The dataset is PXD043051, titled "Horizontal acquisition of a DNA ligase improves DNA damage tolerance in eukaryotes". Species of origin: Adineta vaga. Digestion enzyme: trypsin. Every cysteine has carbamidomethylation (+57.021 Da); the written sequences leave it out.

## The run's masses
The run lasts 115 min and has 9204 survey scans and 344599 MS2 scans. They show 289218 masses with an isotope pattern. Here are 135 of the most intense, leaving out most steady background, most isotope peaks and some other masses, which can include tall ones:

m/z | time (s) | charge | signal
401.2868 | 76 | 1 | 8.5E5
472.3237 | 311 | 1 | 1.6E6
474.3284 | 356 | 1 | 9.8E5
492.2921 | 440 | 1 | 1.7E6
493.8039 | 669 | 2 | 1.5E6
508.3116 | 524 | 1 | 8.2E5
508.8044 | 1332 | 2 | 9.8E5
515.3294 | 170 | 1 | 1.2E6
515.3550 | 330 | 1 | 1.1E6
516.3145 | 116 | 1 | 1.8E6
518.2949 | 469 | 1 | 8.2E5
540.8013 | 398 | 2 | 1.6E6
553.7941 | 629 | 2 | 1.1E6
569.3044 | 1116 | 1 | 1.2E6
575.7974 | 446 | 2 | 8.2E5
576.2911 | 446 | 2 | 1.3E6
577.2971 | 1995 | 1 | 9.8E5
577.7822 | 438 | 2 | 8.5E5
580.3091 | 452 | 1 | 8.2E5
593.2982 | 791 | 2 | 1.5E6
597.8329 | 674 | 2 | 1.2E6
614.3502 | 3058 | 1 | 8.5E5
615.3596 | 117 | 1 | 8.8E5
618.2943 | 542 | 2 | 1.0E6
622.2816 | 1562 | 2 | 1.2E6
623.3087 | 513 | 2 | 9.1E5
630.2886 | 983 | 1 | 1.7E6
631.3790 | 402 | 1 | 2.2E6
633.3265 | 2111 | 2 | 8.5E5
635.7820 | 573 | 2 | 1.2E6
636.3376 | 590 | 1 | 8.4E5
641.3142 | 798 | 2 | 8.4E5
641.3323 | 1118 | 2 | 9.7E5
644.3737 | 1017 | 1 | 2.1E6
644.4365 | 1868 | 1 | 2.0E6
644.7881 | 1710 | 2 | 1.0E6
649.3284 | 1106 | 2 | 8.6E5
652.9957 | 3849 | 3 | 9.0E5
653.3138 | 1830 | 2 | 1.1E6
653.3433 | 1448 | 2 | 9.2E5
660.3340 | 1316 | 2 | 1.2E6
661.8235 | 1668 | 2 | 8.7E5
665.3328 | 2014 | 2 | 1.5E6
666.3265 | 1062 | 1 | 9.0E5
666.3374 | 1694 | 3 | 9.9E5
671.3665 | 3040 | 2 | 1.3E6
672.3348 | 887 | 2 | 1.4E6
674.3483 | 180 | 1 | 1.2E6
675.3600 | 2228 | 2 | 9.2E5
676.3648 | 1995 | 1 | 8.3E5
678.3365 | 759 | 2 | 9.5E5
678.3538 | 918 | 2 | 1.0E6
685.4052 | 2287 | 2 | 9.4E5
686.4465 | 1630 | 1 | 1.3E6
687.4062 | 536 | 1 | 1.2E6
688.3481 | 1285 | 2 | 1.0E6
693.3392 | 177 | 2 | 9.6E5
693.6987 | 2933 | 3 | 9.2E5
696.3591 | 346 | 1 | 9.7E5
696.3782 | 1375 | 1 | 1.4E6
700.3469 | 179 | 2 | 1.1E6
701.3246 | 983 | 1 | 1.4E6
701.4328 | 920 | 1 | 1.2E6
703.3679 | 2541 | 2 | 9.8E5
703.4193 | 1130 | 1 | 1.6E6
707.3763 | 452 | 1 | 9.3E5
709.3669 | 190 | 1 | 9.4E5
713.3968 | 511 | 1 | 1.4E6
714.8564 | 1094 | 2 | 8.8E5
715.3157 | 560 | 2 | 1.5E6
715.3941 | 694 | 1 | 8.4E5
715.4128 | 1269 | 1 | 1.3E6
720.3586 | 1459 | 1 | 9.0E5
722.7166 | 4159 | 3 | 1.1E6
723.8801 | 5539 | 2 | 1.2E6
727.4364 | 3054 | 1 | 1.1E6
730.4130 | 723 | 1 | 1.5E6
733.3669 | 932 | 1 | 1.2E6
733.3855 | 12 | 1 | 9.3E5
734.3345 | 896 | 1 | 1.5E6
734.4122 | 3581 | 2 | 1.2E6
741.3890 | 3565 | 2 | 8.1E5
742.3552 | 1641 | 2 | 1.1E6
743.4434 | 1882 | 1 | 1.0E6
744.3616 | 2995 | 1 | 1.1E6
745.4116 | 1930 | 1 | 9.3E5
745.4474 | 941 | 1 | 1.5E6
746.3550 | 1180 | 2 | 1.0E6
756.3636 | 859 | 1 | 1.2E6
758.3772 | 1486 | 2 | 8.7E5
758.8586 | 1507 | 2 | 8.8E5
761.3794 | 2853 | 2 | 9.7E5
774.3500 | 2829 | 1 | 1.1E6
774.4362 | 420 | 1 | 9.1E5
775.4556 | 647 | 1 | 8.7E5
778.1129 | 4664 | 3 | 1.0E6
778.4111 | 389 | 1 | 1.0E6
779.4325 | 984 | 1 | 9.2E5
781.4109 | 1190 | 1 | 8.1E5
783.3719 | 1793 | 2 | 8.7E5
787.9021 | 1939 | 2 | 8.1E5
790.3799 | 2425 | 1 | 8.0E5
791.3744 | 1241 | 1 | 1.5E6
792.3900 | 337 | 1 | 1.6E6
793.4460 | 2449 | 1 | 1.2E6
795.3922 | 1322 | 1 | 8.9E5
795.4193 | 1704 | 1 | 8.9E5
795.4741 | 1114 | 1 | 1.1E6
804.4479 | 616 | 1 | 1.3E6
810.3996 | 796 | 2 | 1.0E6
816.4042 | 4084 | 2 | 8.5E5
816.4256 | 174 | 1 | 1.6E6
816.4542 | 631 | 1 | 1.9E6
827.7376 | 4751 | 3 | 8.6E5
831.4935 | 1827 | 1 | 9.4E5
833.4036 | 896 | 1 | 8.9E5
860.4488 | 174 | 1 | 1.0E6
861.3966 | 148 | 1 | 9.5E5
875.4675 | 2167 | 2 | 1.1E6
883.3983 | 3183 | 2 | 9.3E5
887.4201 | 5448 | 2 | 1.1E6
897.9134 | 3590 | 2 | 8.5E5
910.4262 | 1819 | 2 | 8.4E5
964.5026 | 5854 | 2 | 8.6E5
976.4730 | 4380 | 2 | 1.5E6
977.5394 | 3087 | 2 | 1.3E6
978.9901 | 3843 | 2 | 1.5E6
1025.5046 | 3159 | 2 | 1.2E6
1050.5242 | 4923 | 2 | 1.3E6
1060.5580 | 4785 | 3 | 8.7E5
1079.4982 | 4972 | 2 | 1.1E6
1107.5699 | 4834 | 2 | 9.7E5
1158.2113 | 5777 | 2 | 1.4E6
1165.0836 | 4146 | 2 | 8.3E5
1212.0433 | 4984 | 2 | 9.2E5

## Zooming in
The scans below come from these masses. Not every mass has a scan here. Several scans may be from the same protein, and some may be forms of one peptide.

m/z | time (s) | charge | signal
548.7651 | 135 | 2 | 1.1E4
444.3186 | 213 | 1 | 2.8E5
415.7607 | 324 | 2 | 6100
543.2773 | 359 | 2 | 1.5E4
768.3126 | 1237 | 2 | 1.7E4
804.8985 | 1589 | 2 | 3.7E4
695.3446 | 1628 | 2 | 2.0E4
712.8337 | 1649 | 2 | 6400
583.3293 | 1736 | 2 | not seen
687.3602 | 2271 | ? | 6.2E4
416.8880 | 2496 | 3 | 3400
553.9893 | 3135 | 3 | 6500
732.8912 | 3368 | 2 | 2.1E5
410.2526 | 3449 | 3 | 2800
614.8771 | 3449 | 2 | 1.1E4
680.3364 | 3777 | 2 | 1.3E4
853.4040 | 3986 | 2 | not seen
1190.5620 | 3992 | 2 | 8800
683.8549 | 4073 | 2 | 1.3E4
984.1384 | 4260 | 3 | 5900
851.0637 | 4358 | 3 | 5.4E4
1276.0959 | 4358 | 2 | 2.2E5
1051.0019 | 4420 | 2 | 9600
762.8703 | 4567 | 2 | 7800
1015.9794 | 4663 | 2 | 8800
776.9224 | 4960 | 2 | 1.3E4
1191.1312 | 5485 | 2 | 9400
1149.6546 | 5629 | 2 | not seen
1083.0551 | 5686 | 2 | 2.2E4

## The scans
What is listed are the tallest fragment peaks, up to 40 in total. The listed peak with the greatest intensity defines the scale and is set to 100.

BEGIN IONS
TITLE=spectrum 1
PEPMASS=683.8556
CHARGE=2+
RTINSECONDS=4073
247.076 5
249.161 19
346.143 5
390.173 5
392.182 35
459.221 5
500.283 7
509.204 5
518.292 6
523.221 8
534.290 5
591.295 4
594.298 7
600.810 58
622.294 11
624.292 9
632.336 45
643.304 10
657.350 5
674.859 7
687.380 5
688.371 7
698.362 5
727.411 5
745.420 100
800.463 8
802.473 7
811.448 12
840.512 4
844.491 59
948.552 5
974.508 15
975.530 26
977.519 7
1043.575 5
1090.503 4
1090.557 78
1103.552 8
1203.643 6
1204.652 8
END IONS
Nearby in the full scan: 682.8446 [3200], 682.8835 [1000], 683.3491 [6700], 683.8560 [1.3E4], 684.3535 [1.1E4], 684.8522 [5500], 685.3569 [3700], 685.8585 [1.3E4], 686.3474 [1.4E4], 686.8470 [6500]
Annotation: y4 = 518.292 | y5 +N = 632.336 | y6 +I = 745.420 | y7 +V = 844.491 | y8 +M = 975.530 | y9 +D = 1090.557 | y10 +L = 1203.643 | b3 +YLD = 392.182 | b4 +M = 523.221 | b5 +V = 622.294 | y4-H2O = 500.283 | y6-H2O = 727.411 | a2 = 249.161 | a5 = 594.298 | internal DM = 247.076 | internal DMV = 346.143 | y10 13C = 1204.652
First choice: YLDMVINETLR - secure
From: Cytochrome P450 (OKA104_LOCUS16713, A0A818ZHB8, Adineta steineri)

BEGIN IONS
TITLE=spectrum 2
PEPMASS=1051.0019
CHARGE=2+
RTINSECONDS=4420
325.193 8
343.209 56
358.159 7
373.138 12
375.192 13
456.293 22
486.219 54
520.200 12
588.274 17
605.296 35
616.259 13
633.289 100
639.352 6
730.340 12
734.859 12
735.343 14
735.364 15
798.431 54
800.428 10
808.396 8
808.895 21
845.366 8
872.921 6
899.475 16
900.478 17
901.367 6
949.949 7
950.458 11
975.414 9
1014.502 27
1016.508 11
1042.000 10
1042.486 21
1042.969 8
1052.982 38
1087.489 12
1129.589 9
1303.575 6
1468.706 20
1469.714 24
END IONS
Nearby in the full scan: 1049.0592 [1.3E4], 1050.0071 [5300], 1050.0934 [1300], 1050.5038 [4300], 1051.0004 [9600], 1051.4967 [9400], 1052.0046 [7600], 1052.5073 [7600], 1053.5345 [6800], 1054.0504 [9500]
Annotation: y3 +PAR = 343.209 | y4 +I = 456.293 | y7 +PMN = 798.431 | y8 +T = 899.475 | y9 +D = 1014.502 | y13 = 1468.706 | y13++ = 734.859 | y14++ +F = 808.396 | b3 +LDE = 358.159 | b4 +Q = 486.219 | b5 +F = 633.289 | b6 +P = 730.340 | b7 +D = 845.366 | b9 +E(me)V = 1087.489 | b11 +DT = 1303.575 | b5-NH3 = 616.259 | a5 = 605.296 | precursor-H2O++ = 1042.000 | precursor-NH3++ = 1042.486 | internal DEQ = 373.138 | internal DEQF = 520.200 | y13++ 13C = 735.364 | y8 13C = 900.478 | y13 13C = 1469.714
First choice: LDEQFPDE(me)VDTPMNIPAR - favoured; LDEQFPD(me)EVDTPMNIPAR - outside chance
The site of the modification is ambiguous.
From: Pre-rRNA-processing protein TSR1 homolog (IZO911_LOCUS30059, A0A814YCJ4, Adineta steineri)

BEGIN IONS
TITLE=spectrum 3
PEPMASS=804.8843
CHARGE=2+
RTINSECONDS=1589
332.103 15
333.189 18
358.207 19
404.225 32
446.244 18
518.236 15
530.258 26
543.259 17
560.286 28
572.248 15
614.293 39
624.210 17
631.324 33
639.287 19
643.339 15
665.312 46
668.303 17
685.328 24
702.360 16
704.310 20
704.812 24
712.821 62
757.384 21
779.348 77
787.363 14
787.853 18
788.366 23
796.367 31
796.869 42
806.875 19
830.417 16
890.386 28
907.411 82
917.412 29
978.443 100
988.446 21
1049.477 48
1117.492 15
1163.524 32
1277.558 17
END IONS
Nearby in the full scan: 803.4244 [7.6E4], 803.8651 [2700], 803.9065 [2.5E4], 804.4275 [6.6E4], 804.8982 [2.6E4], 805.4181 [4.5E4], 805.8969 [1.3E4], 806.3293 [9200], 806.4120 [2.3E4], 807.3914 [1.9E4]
Annotation: y3 +GTR = 333.189 | y4 +A = 404.225 | y6 +CT = 665.312 | y7 +N = 779.348 | y8 +Q = 907.411 | y9 +A = 978.443 | y10 +A = 1049.477 | y11 +N = 1163.524 | y12 +N = 1277.558 | y12++ = 639.287 | y13++ +F = 712.821 | b4 = 446.244 | b5 +N = 560.286 | b6 +A = 631.324 | b7 +A = 702.360 | b8 +Q = 830.417 | y8-NH3 = 890.386 | y13-NH3++ = 704.310 | b5-NH3 = 543.259 | b6-NH3 = 614.293 | b7-NH3 = 685.328 | precursor-NH3++ = 796.367 | y13-NH3++ 13C = 704.812 | precursor-NH3++ 13C = 796.869
First choice: AIFNNAAQNCTAGTR - secure
From: Aldehyde dehydrogenase domain-containing protein (EDS130_LOCUS17248, A0A814K6X6, Adineta ricciae)

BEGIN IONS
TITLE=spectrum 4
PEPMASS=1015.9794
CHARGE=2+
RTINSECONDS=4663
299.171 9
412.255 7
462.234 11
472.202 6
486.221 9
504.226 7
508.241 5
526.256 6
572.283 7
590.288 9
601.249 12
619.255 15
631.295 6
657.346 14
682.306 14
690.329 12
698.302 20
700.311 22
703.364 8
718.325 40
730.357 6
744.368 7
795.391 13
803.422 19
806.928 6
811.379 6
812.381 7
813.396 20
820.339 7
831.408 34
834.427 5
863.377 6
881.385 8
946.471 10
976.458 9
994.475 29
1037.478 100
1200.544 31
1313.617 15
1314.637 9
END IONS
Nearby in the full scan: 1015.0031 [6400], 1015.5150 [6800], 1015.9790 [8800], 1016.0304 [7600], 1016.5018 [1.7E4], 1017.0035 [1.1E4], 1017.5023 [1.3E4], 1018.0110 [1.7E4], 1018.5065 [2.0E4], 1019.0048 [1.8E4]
Annotation: y6 = 698.302 | y7 +L = 811.379 | y9 +PE = 1037.478 | y10 +Y = 1200.544 | y11 +I = 1313.617 | b5 = 504.226 | b6 +D = 619.255 | b7 +V = 718.325 | b8 +I = 831.408 | b9 +Y = 994.475 | b5-H2O = 486.221 | b6-H2O = 601.249 | b7-H2O = 700.311 | b8-H2O = 813.396 | b9-H2O = 976.458 | a7 = 690.329
First choice: SSSLEDVIYPELSYDDAK - probable
From: Uncharacterized protein (XAT740_LOCUS26771, A0A815ASY5, Adineta ricciae)

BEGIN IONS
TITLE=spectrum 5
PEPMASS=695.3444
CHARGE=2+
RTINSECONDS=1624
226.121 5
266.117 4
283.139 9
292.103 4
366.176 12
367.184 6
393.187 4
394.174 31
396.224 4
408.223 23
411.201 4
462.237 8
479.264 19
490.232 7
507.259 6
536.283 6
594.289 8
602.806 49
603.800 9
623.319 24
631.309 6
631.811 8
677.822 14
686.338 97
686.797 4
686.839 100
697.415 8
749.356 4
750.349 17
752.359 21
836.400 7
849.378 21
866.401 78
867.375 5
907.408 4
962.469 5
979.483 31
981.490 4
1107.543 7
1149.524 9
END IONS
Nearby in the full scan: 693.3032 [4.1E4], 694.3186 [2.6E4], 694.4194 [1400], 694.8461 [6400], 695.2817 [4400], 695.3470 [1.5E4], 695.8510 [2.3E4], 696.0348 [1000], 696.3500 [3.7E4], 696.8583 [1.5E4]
Annotation: y3 +FNK = 408.223 | y4 +Q = 536.283 | y5 +S = 623.319 | y6 +E = 752.359 | y7 +N = 866.401 | y8 +I = 979.483 | y9 +Q = 1107.543 | y10++ +P = 602.806 | y11++ +G = 631.309 | b3 +QGP = 283.139 | b4 +Q = 411.201 | y7-NH3 = 849.378 | y8-NH3 = 962.469 | y10-NH3++ = 594.289 | b3-NH3 = 266.117 | b4-H2O = 393.187 | b4-NH3 = 394.174 | b5-NH3 = 507.259 | b7-H2O = 749.356 | b7-NH3 = 750.349 | b8-H2O = 836.400 | precursor-H2O++ = 686.338 | precursor-NH3++ = 686.839 | internal PQ = 226.121 | internal GPQI = 396.224 | y11++ 13C = 631.811
First choice: QGPQINESQFNK - secure
From: Aldehyde dehydrogenase domain-containing protein (EDS130_LOCUS17248, A0A814K6X6, Adineta ricciae)

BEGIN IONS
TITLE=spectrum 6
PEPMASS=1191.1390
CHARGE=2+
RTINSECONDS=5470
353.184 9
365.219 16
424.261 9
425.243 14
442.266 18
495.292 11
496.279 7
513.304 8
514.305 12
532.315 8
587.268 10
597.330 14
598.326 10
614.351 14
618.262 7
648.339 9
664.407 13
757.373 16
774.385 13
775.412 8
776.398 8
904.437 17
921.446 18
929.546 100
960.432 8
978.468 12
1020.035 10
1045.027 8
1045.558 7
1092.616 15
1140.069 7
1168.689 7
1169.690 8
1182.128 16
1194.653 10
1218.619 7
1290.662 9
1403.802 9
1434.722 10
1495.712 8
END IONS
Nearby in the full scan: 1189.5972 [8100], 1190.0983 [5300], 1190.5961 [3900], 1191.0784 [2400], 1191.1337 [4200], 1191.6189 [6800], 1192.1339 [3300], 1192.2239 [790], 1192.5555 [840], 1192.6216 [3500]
Annotation: y3 +AFK = 365.219 | y6 +SVL = 664.407 | y9 +PPA = 929.546 | y10 +Y = 1092.616 | y11++ +T = 597.330 | y13 +PI = 1403.802 | y19++ = 1020.035 | b4 = 442.266 | b5 +A = 513.304 | b6 +T = 614.351 | b7 +C = 774.385 | b8 +F = 921.446 | b9 +G = 978.468 | b4-H2O = 424.261 | b4-NH3 = 425.243 | b5-H2O = 495.292 | b5-NH3 = 496.279 | b8-NH3 = 904.437 | b13-H2O = 1434.722 | precursor-H2O++ = 1182.128 | internal PPAS = 353.184
First choice: QTLVATCFGPITYPPASVLAFK - secure
From: Pre-rRNA-processing protein TSR1 homolog (IZO911_LOCUS30059, A0A814YCJ4, Adineta steineri)

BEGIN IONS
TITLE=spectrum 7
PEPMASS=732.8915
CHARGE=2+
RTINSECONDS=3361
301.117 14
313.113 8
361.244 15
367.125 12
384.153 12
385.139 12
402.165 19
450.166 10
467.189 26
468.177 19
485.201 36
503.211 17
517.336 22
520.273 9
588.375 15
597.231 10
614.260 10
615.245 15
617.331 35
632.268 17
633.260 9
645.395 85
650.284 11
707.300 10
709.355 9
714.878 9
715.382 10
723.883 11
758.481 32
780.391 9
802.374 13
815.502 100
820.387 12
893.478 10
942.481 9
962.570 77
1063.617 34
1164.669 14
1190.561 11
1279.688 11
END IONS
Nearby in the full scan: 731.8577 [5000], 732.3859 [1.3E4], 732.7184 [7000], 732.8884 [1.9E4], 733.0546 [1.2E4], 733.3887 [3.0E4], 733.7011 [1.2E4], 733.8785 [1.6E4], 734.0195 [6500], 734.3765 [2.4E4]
Annotation: no assignments
First choice: unknown

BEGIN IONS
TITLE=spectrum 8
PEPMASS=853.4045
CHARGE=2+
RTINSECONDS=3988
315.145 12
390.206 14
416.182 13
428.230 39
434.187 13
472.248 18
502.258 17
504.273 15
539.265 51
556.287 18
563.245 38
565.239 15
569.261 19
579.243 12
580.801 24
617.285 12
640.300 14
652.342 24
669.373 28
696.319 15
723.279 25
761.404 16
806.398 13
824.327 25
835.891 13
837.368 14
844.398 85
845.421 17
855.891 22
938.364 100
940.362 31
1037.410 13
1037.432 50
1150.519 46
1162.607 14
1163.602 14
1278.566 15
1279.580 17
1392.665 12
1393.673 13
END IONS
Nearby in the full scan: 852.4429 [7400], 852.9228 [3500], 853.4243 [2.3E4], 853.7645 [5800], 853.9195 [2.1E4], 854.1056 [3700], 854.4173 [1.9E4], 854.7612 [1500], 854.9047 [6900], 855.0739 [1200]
Annotation: y4 = 563.245 | y5 +C = 723.279 | y6 +T = 824.327 | y7 +N = 938.364 | y8 +V = 1037.432 | y9 +L = 1150.519 | y10 +Q = 1278.566 | b2 +QW = 315.145 | b3 +L = 428.230 | b4 +Q = 556.287 | b5 +L = 669.373 | b4-NH3 = 539.265 | b5-NH3 = 652.342 | precursor-H2O++ = 844.398 | y10 13C = 1279.580
First choice: QWLQLVNTCPMCR - secure
From: RING-type domain-containing protein (EDS130_LOCUS35006, A0A815JID9, Adineta ricciae)

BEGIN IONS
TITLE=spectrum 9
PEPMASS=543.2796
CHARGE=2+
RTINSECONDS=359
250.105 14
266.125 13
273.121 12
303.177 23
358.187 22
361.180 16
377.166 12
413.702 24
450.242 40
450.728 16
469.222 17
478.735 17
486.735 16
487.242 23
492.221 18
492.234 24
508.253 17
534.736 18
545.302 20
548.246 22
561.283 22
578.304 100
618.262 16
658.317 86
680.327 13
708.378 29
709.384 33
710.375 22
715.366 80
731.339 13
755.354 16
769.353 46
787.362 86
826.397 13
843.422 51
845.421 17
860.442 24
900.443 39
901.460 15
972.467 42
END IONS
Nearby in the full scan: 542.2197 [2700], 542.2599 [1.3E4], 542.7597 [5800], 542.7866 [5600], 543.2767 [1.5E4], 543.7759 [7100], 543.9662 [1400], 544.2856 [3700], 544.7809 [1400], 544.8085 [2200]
Annotation: y2 +QR = 303.177 | y3 +F = 450.242 | y4 +Q = 578.304 | y5 +H = 715.366 | y5++ = 358.187 | y6 +Q = 843.422 | y7 +E = 972.467 | y7++ = 486.735 | b4 = 508.253 | y4-NH3 = 561.283 | y6-NH3 = 826.397 | y6-NH3++ = 413.702
First choice: IEQHQFQR - secure
From: Pre-rRNA-processing protein TSR1 homolog (IZO911_LOCUS30059, A0A814YCJ4, Adineta steineri)

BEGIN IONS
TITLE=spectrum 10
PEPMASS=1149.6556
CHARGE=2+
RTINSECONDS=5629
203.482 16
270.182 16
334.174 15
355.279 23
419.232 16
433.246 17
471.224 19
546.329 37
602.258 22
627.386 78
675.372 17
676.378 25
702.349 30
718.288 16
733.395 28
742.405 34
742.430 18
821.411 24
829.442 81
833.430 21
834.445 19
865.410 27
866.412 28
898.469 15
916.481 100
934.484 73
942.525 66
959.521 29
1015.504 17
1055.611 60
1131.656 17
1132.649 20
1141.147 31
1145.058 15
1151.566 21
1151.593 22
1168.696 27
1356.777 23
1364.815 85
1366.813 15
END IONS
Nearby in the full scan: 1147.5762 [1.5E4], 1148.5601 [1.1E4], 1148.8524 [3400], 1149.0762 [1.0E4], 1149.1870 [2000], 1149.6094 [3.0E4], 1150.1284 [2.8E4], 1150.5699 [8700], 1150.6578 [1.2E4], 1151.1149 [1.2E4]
Annotation: y7 = 829.442 | y12 = 1364.815 | b3 +IVG = 270.182 | b5 +IY = 546.329 | b6 +E = 675.372 | internal GIY = 334.174 | internal VGIY = 433.246 | b6 13C = 676.378
First choice: IVGIYEGTVPIILVTDPDILR via the M+2 peak - uncertain
From: Cytochrome P450 (OKA104_LOCUS16713, A0A818ZHB8, Adineta steineri), if the peptide is right

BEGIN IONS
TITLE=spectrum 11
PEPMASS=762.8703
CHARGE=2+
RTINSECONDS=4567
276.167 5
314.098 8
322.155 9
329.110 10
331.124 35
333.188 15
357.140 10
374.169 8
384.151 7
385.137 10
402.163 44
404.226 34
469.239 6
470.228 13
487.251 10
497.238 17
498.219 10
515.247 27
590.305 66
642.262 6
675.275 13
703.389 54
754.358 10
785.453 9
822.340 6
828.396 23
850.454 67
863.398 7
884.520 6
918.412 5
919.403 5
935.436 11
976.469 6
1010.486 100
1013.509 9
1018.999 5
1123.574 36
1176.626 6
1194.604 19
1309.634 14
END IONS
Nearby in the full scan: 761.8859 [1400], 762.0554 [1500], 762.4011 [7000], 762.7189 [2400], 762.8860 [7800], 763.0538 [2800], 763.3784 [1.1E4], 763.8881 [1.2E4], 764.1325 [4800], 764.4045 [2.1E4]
Annotation: no assignments
First choice: no reliable match

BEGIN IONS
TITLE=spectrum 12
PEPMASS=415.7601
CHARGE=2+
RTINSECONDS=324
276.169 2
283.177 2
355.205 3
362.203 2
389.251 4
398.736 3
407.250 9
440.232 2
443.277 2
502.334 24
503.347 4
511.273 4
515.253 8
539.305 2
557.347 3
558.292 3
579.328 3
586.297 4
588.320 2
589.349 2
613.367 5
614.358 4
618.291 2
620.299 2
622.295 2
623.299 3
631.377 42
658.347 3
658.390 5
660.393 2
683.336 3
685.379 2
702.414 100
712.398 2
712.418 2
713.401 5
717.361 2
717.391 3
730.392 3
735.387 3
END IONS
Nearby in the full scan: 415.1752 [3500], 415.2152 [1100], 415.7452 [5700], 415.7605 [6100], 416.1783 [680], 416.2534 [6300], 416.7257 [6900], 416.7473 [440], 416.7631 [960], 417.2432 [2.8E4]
Annotation: y2 +TR = 276.169 | y3 +I = 389.251 | y4 +L = 502.334 | y5 +E = 631.377 | y6 +A = 702.414 | y5-H2O = 613.367
First choice: KAELITR - probable
From: Uncharacterized protein (XAT740_LOCUS26771, A0A815ASY5, Adineta ricciae)

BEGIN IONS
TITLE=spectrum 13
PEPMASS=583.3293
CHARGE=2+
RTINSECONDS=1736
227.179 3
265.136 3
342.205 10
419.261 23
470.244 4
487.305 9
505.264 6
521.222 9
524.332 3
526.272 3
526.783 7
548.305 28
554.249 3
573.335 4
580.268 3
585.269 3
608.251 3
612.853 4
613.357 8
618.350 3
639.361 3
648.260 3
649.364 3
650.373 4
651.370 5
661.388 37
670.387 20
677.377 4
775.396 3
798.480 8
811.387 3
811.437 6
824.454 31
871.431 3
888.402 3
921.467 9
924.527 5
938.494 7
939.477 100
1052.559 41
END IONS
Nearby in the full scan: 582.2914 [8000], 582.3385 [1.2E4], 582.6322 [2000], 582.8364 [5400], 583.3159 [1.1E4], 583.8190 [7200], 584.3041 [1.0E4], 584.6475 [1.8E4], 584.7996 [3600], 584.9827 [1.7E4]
Annotation: y4 = 419.261 | y5 +E = 548.305 | y6 +I = 661.388 | y7 +Y = 824.454 | y8 +D = 939.477 | y8++ = 470.244 | y9 +L = 1052.559 | y9++ = 526.783 | b2 +IL = 227.179 | b3 +D = 342.205 | b4 +Y = 505.264 | b5 +I = 618.350 | y8-H2O = 921.467 | internal DYIE = 521.222
First choice: ILDYIESGKK - secure
From: Aldehyde dehydrogenase domain-containing protein (EDS130_LOCUS17248, A0A814K6X6, Adineta ricciae)

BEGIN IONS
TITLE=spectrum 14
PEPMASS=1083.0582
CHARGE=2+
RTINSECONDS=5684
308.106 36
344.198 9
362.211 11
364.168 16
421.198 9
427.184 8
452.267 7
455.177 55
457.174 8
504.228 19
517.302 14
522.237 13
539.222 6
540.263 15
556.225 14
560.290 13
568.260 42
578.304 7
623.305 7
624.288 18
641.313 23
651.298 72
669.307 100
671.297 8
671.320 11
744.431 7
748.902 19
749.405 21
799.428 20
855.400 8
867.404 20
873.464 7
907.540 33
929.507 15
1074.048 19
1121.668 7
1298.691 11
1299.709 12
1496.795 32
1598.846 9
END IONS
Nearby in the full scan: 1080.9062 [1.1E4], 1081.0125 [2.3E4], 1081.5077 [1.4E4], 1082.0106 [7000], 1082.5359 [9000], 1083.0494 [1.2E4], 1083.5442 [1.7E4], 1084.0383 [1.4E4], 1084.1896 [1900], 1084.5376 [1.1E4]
Annotation: y5 = 517.302 | y7 +NI = 744.431 | y8 +E = 873.464 | y12 = 1298.691 | y14 +PT = 1496.795 | y14++ = 748.902 | y15++ +T = 799.428 | y17++ +FL = 929.507 | b2 +FC = 308.106 | b3 +F = 455.177 | b4 +L = 568.260 | b5 +T = 669.307 | b7 +PT = 867.404 | b5-H2O = 651.298 | a3 = 427.184 | a4 = 540.263 | a5 = 641.313 | precursor-H2O++ = 1074.048 | internal FLT-H2O = 344.198 | internal FLT = 362.211 | internal CFLT = 522.237 | y14++ 13C = 749.405
First choice: FCFLTPTPTNLENILDAAK - probable
From: a variant or close relative of Pre-rRNA-processing protein TSR1 homolog (IZO911_LOCUS30059, A0A814YCJ4, Adineta steineri)

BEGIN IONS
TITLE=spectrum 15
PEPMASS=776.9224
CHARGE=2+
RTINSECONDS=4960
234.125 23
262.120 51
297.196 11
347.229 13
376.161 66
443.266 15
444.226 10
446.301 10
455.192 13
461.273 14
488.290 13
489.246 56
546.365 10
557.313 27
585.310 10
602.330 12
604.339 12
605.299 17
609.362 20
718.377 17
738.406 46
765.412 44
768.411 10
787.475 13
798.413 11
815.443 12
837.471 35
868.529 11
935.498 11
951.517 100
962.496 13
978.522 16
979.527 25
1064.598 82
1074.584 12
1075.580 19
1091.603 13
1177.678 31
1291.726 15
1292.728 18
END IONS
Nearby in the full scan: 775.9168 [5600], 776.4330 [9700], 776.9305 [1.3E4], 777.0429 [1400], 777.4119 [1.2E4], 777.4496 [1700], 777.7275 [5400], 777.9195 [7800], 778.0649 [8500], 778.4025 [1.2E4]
Annotation: y3 +LSK = 347.229 | y4 +V = 446.301 | y5 +Y = 609.362 | y6 +E = 738.406 | y7 +V = 837.471 | y8 +N = 951.517 | y9 +I = 1064.598 | y10 +L = 1177.678 | y11 +N = 1291.726 | b2 +NF = 262.120 | b3 +N = 376.161 | b4 +L = 489.246 | b5 +I = 602.330 | b7 +NV = 815.443 | b5-NH3 = 585.310 | b7-NH3 = 798.413 | a2 = 234.125 | precursor-NH3++ = 768.411 | internal FNLI = 488.290 | y11 13C = 1292.728
First choice: NFNLINVEYVLSK - secure
From: Uncharacterized protein (XAT740_LOCUS26771, A0A815ASY5, Adineta ricciae)

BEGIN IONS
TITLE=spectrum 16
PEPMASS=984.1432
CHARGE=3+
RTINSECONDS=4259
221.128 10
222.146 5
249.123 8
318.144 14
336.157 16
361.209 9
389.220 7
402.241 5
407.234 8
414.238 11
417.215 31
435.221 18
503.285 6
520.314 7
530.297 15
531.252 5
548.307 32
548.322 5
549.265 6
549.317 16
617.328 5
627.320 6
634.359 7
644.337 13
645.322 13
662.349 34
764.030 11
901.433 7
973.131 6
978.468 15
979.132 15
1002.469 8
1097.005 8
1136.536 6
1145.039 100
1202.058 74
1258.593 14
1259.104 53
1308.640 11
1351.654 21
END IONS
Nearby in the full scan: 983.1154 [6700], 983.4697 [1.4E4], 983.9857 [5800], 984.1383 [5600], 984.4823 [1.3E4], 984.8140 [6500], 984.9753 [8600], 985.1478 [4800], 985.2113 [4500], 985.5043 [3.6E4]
Annotation: y3 +VDK = 361.209 | y17++ = 1002.469 | y20++ +PST = 1145.039 | y21++ +N = 1202.058 | y22++ +I = 1258.593 | y24++ +SV = 1351.654 | y24+++ = 901.433 | b2 +TF = 249.123 | b3 +S = 336.157 | b4 +V = 435.221 | b5 +I = 548.307 | b6 +N = 662.349 | y20-NH3++ = 1136.536 | b3-H2O = 318.144 | b4-H2O = 417.215 | b5-H2O = 530.297 | b6-H2O = 644.337 | b6-NH3 = 645.322 | a2 = 221.128 | a5 = 520.314 | a6 = 634.359 | precursor-NH3+++ = 978.468
First choice: TFSVINPSTGE(me)EICQVEEANRVDVDK - outside chance; TFSVINPSTGEE(me)ICQVEEANRVDVDK - outside chance; TFSVINPSTGEEICQVEEANRVD(me)VDK - outside chance
The site of the modification is ambiguous.
From: Aldehyde dehydrogenase domain-containing protein (EDS130_LOCUS17248, A0A814K6X6, Adineta ricciae), if the peptide is right

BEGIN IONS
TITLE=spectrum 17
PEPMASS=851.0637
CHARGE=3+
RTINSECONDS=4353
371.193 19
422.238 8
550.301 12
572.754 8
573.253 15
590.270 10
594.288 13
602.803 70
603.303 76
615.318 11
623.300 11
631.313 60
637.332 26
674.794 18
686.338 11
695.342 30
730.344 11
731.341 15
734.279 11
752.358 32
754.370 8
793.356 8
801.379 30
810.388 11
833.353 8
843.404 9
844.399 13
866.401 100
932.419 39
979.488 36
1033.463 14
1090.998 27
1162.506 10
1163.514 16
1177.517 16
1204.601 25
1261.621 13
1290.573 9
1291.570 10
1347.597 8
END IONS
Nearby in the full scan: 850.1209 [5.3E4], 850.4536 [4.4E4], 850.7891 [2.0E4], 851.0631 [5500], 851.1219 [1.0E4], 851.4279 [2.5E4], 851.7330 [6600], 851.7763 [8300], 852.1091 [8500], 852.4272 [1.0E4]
Against scan 5, this peptide measures about 1161.50 Da heavier. The peaks in common include scan 5's y6, y7, y8, y10++ and y11++.
Annotation: y6 = 752.358 | y7 +N = 866.401 | y8 +I = 979.488 | y10 +PQ = 1204.601 | y10++ = 602.803 | y11 +G = 1261.621 | y11++ = 631.313 | y12++ +Q = 695.342 | b16++ = 843.404 | y10-NH3++ = 594.288 | y12-H2O++ = 686.338 | b11-NH3++ = 573.253 | y10++ 13C = 603.303
First choice: VTGDPFDSNTKQGPQINESQFNK - probable
From: Aldehyde dehydrogenase domain-containing protein (EDS130_LOCUS17248, A0A814K6X6, Adineta ricciae)

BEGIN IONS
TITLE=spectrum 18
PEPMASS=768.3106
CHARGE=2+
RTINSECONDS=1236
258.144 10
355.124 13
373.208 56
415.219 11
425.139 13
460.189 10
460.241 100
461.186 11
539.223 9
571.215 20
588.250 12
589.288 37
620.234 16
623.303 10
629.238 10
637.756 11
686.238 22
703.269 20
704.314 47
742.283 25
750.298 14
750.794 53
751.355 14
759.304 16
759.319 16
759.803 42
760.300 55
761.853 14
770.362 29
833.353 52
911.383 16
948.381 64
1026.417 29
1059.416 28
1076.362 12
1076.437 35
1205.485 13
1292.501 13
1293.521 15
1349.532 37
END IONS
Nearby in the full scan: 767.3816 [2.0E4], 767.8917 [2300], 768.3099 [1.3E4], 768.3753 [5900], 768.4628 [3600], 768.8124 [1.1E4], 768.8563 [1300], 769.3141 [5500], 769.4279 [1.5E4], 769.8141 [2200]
Annotation: y3 +PEK = 373.208 | y4 +S = 460.241 | y5 +E = 589.288 | y6 +D = 704.314 | y7 +E = 833.353 | y8 +D = 948.381 | y9 +Q = 1076.437 | y10 +E = 1205.485 | y11 +S = 1292.501 | y12 +G = 1349.532 | b4 = 460.189 | b5 +Q = 588.250 | b6 +D = 703.269 | y2-H2O = 258.144 | y9-NH3 = 1059.416 | y11-H2O++ = 637.756 | b5-NH3 = 571.215 | b6-NH3 = 686.238 | precursor-H2O++ = 759.304 | precursor-NH3++ = 759.803 | precursor-NH3++ 13C = 760.300
First choice: WGSEQDEDESPEK - secure
From: Uncharacterized protein (XAT740_LOCUS26771, A0A815ASY5, Adineta ricciae)

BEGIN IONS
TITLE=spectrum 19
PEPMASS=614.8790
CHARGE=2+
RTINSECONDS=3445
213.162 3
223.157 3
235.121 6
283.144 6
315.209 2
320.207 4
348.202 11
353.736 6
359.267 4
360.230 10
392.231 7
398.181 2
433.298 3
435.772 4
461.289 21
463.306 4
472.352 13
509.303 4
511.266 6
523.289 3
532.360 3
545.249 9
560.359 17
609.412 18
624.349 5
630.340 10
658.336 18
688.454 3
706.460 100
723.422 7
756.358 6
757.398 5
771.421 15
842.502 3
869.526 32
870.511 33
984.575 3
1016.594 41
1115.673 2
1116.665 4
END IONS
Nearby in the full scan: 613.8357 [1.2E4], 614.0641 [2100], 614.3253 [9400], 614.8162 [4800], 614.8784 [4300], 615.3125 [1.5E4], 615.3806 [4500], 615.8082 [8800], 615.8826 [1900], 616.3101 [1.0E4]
Annotation: y3 +LVK = 359.267 | y4 +I = 472.352 | y5 +H = 609.412 | y6 +P = 706.460 | y6++ = 353.736 | y7 +Y = 869.526 | y8 +F = 1016.594 | y9 +V = 1115.673 | b2 +LV = 213.162 | b3 +F = 360.230 | b4 +Y = 523.289 | b6 +PH = 757.398 | internal PH = 235.121 | internal PHI = 348.202 | internal YPH = 398.181 | internal PHIL = 461.289 | internal HILV = 463.306 | internal YPHI = 511.266 | internal FYPH = 545.249 | internal PHILV = 560.359
First choice: LVFYPHILVK - secure
From: Uncharacterized protein (XAT740_LOCUS26771, A0A815ASY5, Adineta ricciae)

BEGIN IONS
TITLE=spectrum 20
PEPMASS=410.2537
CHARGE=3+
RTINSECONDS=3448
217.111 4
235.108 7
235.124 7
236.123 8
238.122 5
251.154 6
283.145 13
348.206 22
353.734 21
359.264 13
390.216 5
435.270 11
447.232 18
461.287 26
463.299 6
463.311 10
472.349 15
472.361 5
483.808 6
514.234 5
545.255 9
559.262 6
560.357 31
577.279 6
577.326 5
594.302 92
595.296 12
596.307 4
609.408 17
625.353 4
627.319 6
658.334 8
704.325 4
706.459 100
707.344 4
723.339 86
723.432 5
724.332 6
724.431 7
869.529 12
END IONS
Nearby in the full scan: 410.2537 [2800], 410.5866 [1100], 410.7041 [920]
Same neutral mass as scan 19, in a different charge state and at about the same time. The peaks in common include scan 19's y3, y4, y5, y6, y6++ and y7.
Annotation: y3 +LVK = 359.264 | y4 +I = 472.349 | y5 +H = 609.408 | y6 +P = 706.459 | y6++ = 353.734 | y7 +Y = 869.529 | y7++ = 435.270 | internal PHIL = 461.287 | internal FYPH = 545.255 | internal PHILV = 560.357
First choice: LVFYPHILVK - secure
From: Uncharacterized protein (XAT740_LOCUS26771, A0A815ASY5, Adineta ricciae)

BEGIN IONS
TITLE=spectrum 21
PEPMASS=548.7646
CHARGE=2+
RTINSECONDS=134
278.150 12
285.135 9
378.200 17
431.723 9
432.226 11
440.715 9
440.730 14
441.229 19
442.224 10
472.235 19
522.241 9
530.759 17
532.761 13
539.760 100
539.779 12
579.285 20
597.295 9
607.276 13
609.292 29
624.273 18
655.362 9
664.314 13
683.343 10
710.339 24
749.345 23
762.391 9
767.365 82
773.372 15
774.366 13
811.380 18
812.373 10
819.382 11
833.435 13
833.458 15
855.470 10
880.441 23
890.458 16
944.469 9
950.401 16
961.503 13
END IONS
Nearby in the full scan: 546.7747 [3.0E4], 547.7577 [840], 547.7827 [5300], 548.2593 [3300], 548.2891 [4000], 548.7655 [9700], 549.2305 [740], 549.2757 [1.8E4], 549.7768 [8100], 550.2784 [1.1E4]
Annotation: y2 +MK = 278.150 | y4 +GH = 472.235 | y5 +H = 609.292 | y6 +T = 710.339 | y7 +G = 767.365 | y8 +L = 880.441 | y8++ = 440.730 | b8 = 819.382 | b9 +M = 950.401 | y7-H2O = 749.345 | y8-H2O++ = 431.723 | b6-H2O = 607.276 | b7-H2O = 664.314 | precursor-H2O++ = 539.760
First choice: ESLGTHGHMK - secure
From: Pre-rRNA-processing protein TSR1 homolog (IZO911_LOCUS30059, A0A814YCJ4, Adineta steineri)

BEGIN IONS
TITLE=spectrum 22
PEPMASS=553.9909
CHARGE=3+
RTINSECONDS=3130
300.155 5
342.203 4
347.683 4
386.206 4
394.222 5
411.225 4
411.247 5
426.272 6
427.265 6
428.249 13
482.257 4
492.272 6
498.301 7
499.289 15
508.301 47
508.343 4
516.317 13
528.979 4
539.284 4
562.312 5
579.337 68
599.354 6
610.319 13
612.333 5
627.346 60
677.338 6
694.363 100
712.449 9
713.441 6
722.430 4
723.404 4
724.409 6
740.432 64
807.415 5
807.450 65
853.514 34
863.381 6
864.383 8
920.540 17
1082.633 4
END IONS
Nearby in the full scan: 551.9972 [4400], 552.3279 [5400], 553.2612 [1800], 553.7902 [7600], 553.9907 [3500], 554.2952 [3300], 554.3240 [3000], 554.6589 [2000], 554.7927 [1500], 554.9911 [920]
Annotation: y3 +HVR = 411.247 | y4 +P = 508.301 | y5 +A = 579.337 | y6 +D = 694.363 | y6++ = 347.683 | y7 +I = 807.450 | y8 +L = 920.540 | b4 = 428.249 | b5 +A = 499.289 | b6 +Q = 627.346 | b7 +L = 740.432 | b8 +L = 853.514 | b8++ = 427.265 | y3-NH3 = 394.222 | y5-NH3 = 562.312 | y6-NH3 = 677.338 | b4-NH3 = 411.225 | b5-NH3 = 482.257 | b6-NH3 = 610.319 | b7-NH3 = 723.404 | a6 = 599.354 | internal GEI = 300.155 | internal LID = 342.203 | internal IAQL = 426.272
First choice: KGEIAQLLIDAPHVR - secure
From: BSD domain-containing protein (VCS650_LOCUS10365, A0A814B212, Adineta steineri)

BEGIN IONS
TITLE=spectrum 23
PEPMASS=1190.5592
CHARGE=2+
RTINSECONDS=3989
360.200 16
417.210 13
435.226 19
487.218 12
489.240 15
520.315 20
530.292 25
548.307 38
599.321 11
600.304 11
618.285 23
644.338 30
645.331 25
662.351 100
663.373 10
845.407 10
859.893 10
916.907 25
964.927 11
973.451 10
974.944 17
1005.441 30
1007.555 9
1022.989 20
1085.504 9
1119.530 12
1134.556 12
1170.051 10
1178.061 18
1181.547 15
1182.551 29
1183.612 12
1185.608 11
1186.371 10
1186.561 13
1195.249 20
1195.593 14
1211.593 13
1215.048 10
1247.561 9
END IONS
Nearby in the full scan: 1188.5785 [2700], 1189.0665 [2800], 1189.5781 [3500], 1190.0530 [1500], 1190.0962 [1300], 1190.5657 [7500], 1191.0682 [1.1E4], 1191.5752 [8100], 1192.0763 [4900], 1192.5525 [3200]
Annotation: y3 +ANR = 360.200 | y4 +E = 489.240 | y5 +E = 618.285 | y7 +QV = 845.407 | y8 +C = 1005.441 | y10 +EI = 1247.561 | y15++ = 859.893 | y16++ +N = 916.907 | y17++ +I = 973.451 | y18++ +V = 1022.989 | b4 = 435.226 | b5 +I = 548.307 | b6 +N = 662.351 | y17-NH3++ = 964.927 | b4-H2O = 417.210 | b5-H2O = 530.292 | b6-H2O = 644.338 | b6-NH3 = 645.331 | a5 = 520.315 | precursor-H2O++ = 1181.547
First choice: TFSVINPSTGEEICQVEEANR - secure
From: Aldehyde dehydrogenase domain-containing protein (EDS130_LOCUS17248, A0A814K6X6, Adineta ricciae)

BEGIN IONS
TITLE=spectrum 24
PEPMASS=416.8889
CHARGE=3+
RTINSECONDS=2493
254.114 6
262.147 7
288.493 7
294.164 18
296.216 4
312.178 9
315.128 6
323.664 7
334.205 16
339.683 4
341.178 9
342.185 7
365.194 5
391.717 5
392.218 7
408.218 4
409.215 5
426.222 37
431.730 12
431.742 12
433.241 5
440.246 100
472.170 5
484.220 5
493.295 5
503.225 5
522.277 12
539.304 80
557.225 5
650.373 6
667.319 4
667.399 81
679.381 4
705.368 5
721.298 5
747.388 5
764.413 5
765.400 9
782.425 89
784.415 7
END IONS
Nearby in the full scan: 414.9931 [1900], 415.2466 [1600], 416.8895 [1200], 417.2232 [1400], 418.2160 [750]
Annotation: no assignments
First choice: not identified

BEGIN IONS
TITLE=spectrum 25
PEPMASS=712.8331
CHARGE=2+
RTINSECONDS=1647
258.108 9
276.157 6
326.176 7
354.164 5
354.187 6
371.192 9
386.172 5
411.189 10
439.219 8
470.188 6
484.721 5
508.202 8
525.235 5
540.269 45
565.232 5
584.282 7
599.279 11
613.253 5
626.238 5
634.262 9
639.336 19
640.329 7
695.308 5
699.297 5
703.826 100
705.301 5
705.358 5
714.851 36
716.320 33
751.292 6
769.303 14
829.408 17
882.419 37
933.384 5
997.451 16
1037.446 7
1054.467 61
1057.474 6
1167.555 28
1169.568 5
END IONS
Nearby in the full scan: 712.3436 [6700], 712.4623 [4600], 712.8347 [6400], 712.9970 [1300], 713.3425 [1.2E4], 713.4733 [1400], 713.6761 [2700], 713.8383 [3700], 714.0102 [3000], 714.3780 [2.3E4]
Annotation: y2 +EK = 276.157 | y3 +Y = 439.219 | y4 +T = 540.269 | y5 +V = 639.336 | y7 +NE = 882.419 | y8 +D = 997.451 | y9 +G = 1054.467 | y10 +I = 1167.555 | y10++ = 584.282 | b2 +QE = 258.108 | b3 +I = 371.192 | y9-NH3 = 1037.446 | b3-NH3 = 354.164 | b4-NH3 = 411.189 | b5-H2O = 525.235 | b7-NH3 = 769.303 | precursor-H2O++ = 703.826
First choice: QEIGDNEVTYEK - secure
From: a variant or close relative of Cytochrome P450 (OKA104_LOCUS16713, A0A818ZHB8, Adineta steineri)

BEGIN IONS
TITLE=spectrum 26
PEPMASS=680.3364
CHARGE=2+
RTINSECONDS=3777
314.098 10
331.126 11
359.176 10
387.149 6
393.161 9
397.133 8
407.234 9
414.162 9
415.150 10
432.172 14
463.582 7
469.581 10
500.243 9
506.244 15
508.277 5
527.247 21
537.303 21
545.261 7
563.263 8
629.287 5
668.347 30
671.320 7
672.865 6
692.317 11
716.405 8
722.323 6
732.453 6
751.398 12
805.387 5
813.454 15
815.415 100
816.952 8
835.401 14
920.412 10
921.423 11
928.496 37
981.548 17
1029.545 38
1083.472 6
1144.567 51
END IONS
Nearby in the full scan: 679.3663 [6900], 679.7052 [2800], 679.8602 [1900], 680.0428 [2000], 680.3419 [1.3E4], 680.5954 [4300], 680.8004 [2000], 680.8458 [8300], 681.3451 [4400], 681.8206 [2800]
Annotation: y4 = 537.303 | y5 +M = 668.347 | y6 +F = 815.415 | y7 +I = 928.496 | y8 +T = 1029.545 | y9 +D = 1144.567 | b3 +SQD = 331.126 | b4 +T = 432.172 | b5 +I = 545.261 | b6 +F = 692.317 | b3-NH3 = 314.098 | b4-H2O = 414.162 | b4-NH3 = 415.150 | b5-H2O = 527.247 | precursor-H2O++ = 671.320 | internal MNL = 359.176 | internal FMN = 393.161 | internal IFMN = 506.244
First choice: SQDTIFMNLYK - secure
From: Pre-rRNA-processing protein TSR1 homolog (IZO911_LOCUS30059, A0A814YCJ4, Adineta steineri)

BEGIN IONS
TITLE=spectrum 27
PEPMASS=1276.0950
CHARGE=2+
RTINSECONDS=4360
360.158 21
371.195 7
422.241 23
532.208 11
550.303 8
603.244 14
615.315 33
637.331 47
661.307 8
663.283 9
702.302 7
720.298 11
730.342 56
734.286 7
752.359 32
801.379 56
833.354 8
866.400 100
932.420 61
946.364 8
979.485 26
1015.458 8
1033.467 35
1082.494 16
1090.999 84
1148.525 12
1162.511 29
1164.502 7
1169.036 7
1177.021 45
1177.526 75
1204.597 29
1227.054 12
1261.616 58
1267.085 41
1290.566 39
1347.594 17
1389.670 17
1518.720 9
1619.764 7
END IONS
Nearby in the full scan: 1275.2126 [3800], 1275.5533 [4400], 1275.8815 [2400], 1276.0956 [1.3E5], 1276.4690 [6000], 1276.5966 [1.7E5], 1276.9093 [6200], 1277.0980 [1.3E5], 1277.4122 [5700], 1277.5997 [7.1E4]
Same neutral mass as scan 17, at another charge and at about the same time. Shared peaks include scan 17's y6, y7, y8, y10 and y11.
Annotation: y6 = 752.359 | y7 +N = 866.400 | y8 +I = 979.485 | y10 +PQ = 1204.597 | y11 +G = 1261.616 | y12 +Q = 1389.670 | internal DPF = 360.158
First choice: VTGDPFDSNTKQGPQINESQFNK - probable
From: Aldehyde dehydrogenase domain-containing protein (EDS130_LOCUS17248, A0A814K6X6, Adineta ricciae)

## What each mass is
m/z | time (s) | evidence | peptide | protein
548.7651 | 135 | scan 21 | ESLGTHGHMK | Pre-rRNA-processing protein TSR1 homolog (A0A814YCJ4)
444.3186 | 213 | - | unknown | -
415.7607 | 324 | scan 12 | KAELITR | Uncharacterized protein (A0A815ASY5)
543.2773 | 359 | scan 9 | IEQHQFQR | Pre-rRNA-processing protein TSR1 homolog (A0A814YCJ4)
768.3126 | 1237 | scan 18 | WGSEQDEDESPEK | Uncharacterized protein (A0A815ASY5)
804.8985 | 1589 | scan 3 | AIFNNAAQNCTAGTR | Aldehyde dehydrogenase domain-containing protein (A0A814K6X6)
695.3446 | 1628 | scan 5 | QGPQINESQFNK | Aldehyde dehydrogenase domain-containing protein (A0A814K6X6)
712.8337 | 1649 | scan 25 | QEIGDNEVTYEK | a variant or close relative of Cytochrome P450 (A0A818ZHB8)
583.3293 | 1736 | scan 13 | ILDYIESGKK | Aldehyde dehydrogenase domain-containing protein (A0A814K6X6)
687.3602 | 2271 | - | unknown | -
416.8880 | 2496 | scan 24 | unknown | -
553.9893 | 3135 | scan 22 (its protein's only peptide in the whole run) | KGEIAQLLIDAPHVR | BSD domain-containing protein (A0A814B212) (rests on one peptide)
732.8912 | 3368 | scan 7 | unknown | -
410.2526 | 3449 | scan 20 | LVFYPHILVK | Uncharacterized protein (A0A815ASY5)
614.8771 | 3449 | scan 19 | LVFYPHILVK | Uncharacterized protein (A0A815ASY5)
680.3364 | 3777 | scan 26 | SQDTIFMNLYK | Pre-rRNA-processing protein TSR1 homolog (A0A814YCJ4)
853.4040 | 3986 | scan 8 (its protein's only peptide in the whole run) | QWLQLVNTCPMCR | RING-type domain-containing protein (A0A815JID9) (rests on one peptide)
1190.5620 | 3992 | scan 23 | TFSVINPSTGEEICQVEEANR | Aldehyde dehydrogenase domain-containing protein (A0A814K6X6)
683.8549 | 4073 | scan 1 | YLDMVINETLR | Cytochrome P450 (A0A818ZHB8)
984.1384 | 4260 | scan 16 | TFSVINPSTGE(me)EICQVEEANRVDVDK (only a guess) | Aldehyde dehydrogenase domain-containing protein (A0A814K6X6), if the peptide is right
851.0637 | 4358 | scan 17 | VTGDPFDSNTKQGPQINESQFNK | Aldehyde dehydrogenase domain-containing protein (A0A814K6X6)
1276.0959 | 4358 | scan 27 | VTGDPFDSNTKQGPQINESQFNK | Aldehyde dehydrogenase domain-containing protein (A0A814K6X6)
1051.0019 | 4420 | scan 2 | LDEQFPDE(me)VDTPMNIPAR (site uncertain) | Pre-rRNA-processing protein TSR1 homolog (A0A814YCJ4)
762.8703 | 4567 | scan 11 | unknown | -
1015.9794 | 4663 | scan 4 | SSSLEDVIYPELSYDDAK | Uncharacterized protein (A0A815ASY5)
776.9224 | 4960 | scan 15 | NFNLINVEYVLSK | Uncharacterized protein (A0A815ASY5)
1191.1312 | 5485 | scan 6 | QTLVATCFGPITYPPASVLAFK | Pre-rRNA-processing protein TSR1 homolog (A0A814YCJ4)
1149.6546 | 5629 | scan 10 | IVGIYEGTVPIILVTDPDILR via the M+2 peak (uncertain) | Cytochrome P450 (A0A818ZHB8), if the peptide is right
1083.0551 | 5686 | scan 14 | FCFLTPTPTNLENILDAAK | a variant or close relative of Pre-rRNA-processing protein TSR1 homolog (A0A814YCJ4)

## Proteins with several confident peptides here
- Scans 1 and 25: 2 peptides of Cytochrome P450 (OKA104_LOCUS16713, A0A818ZHB8, Adineta steineri) or of its close relatives. Scan 10 may belong here too.
- Scans 2, 6, 9, 14, 21 and 26: 6 peptides of Pre-rRNA-processing protein TSR1 homolog (IZO911_LOCUS30059, A0A814YCJ4, Adineta steineri) or of its close relatives.
- Scans 3, 5, 13, 17, 23 and 27: 5 peptides of Aldehyde dehydrogenase domain-containing protein (EDS130_LOCUS17248, A0A814K6X6, Adineta ricciae). These scans cover residues 34-54, 290-304 and 327-359 of its 493 residues. Scan 16 may belong here too.
- Scans 4, 12, 15, 18, 19 and 20: 5 peptides of Uncharacterized protein (XAT740_LOCUS26771, A0A815ASY5, Adineta ricciae). These scans cover residues 30-36, 164-176, 420-429, 503-515 and 623-640 of its 1666 residues.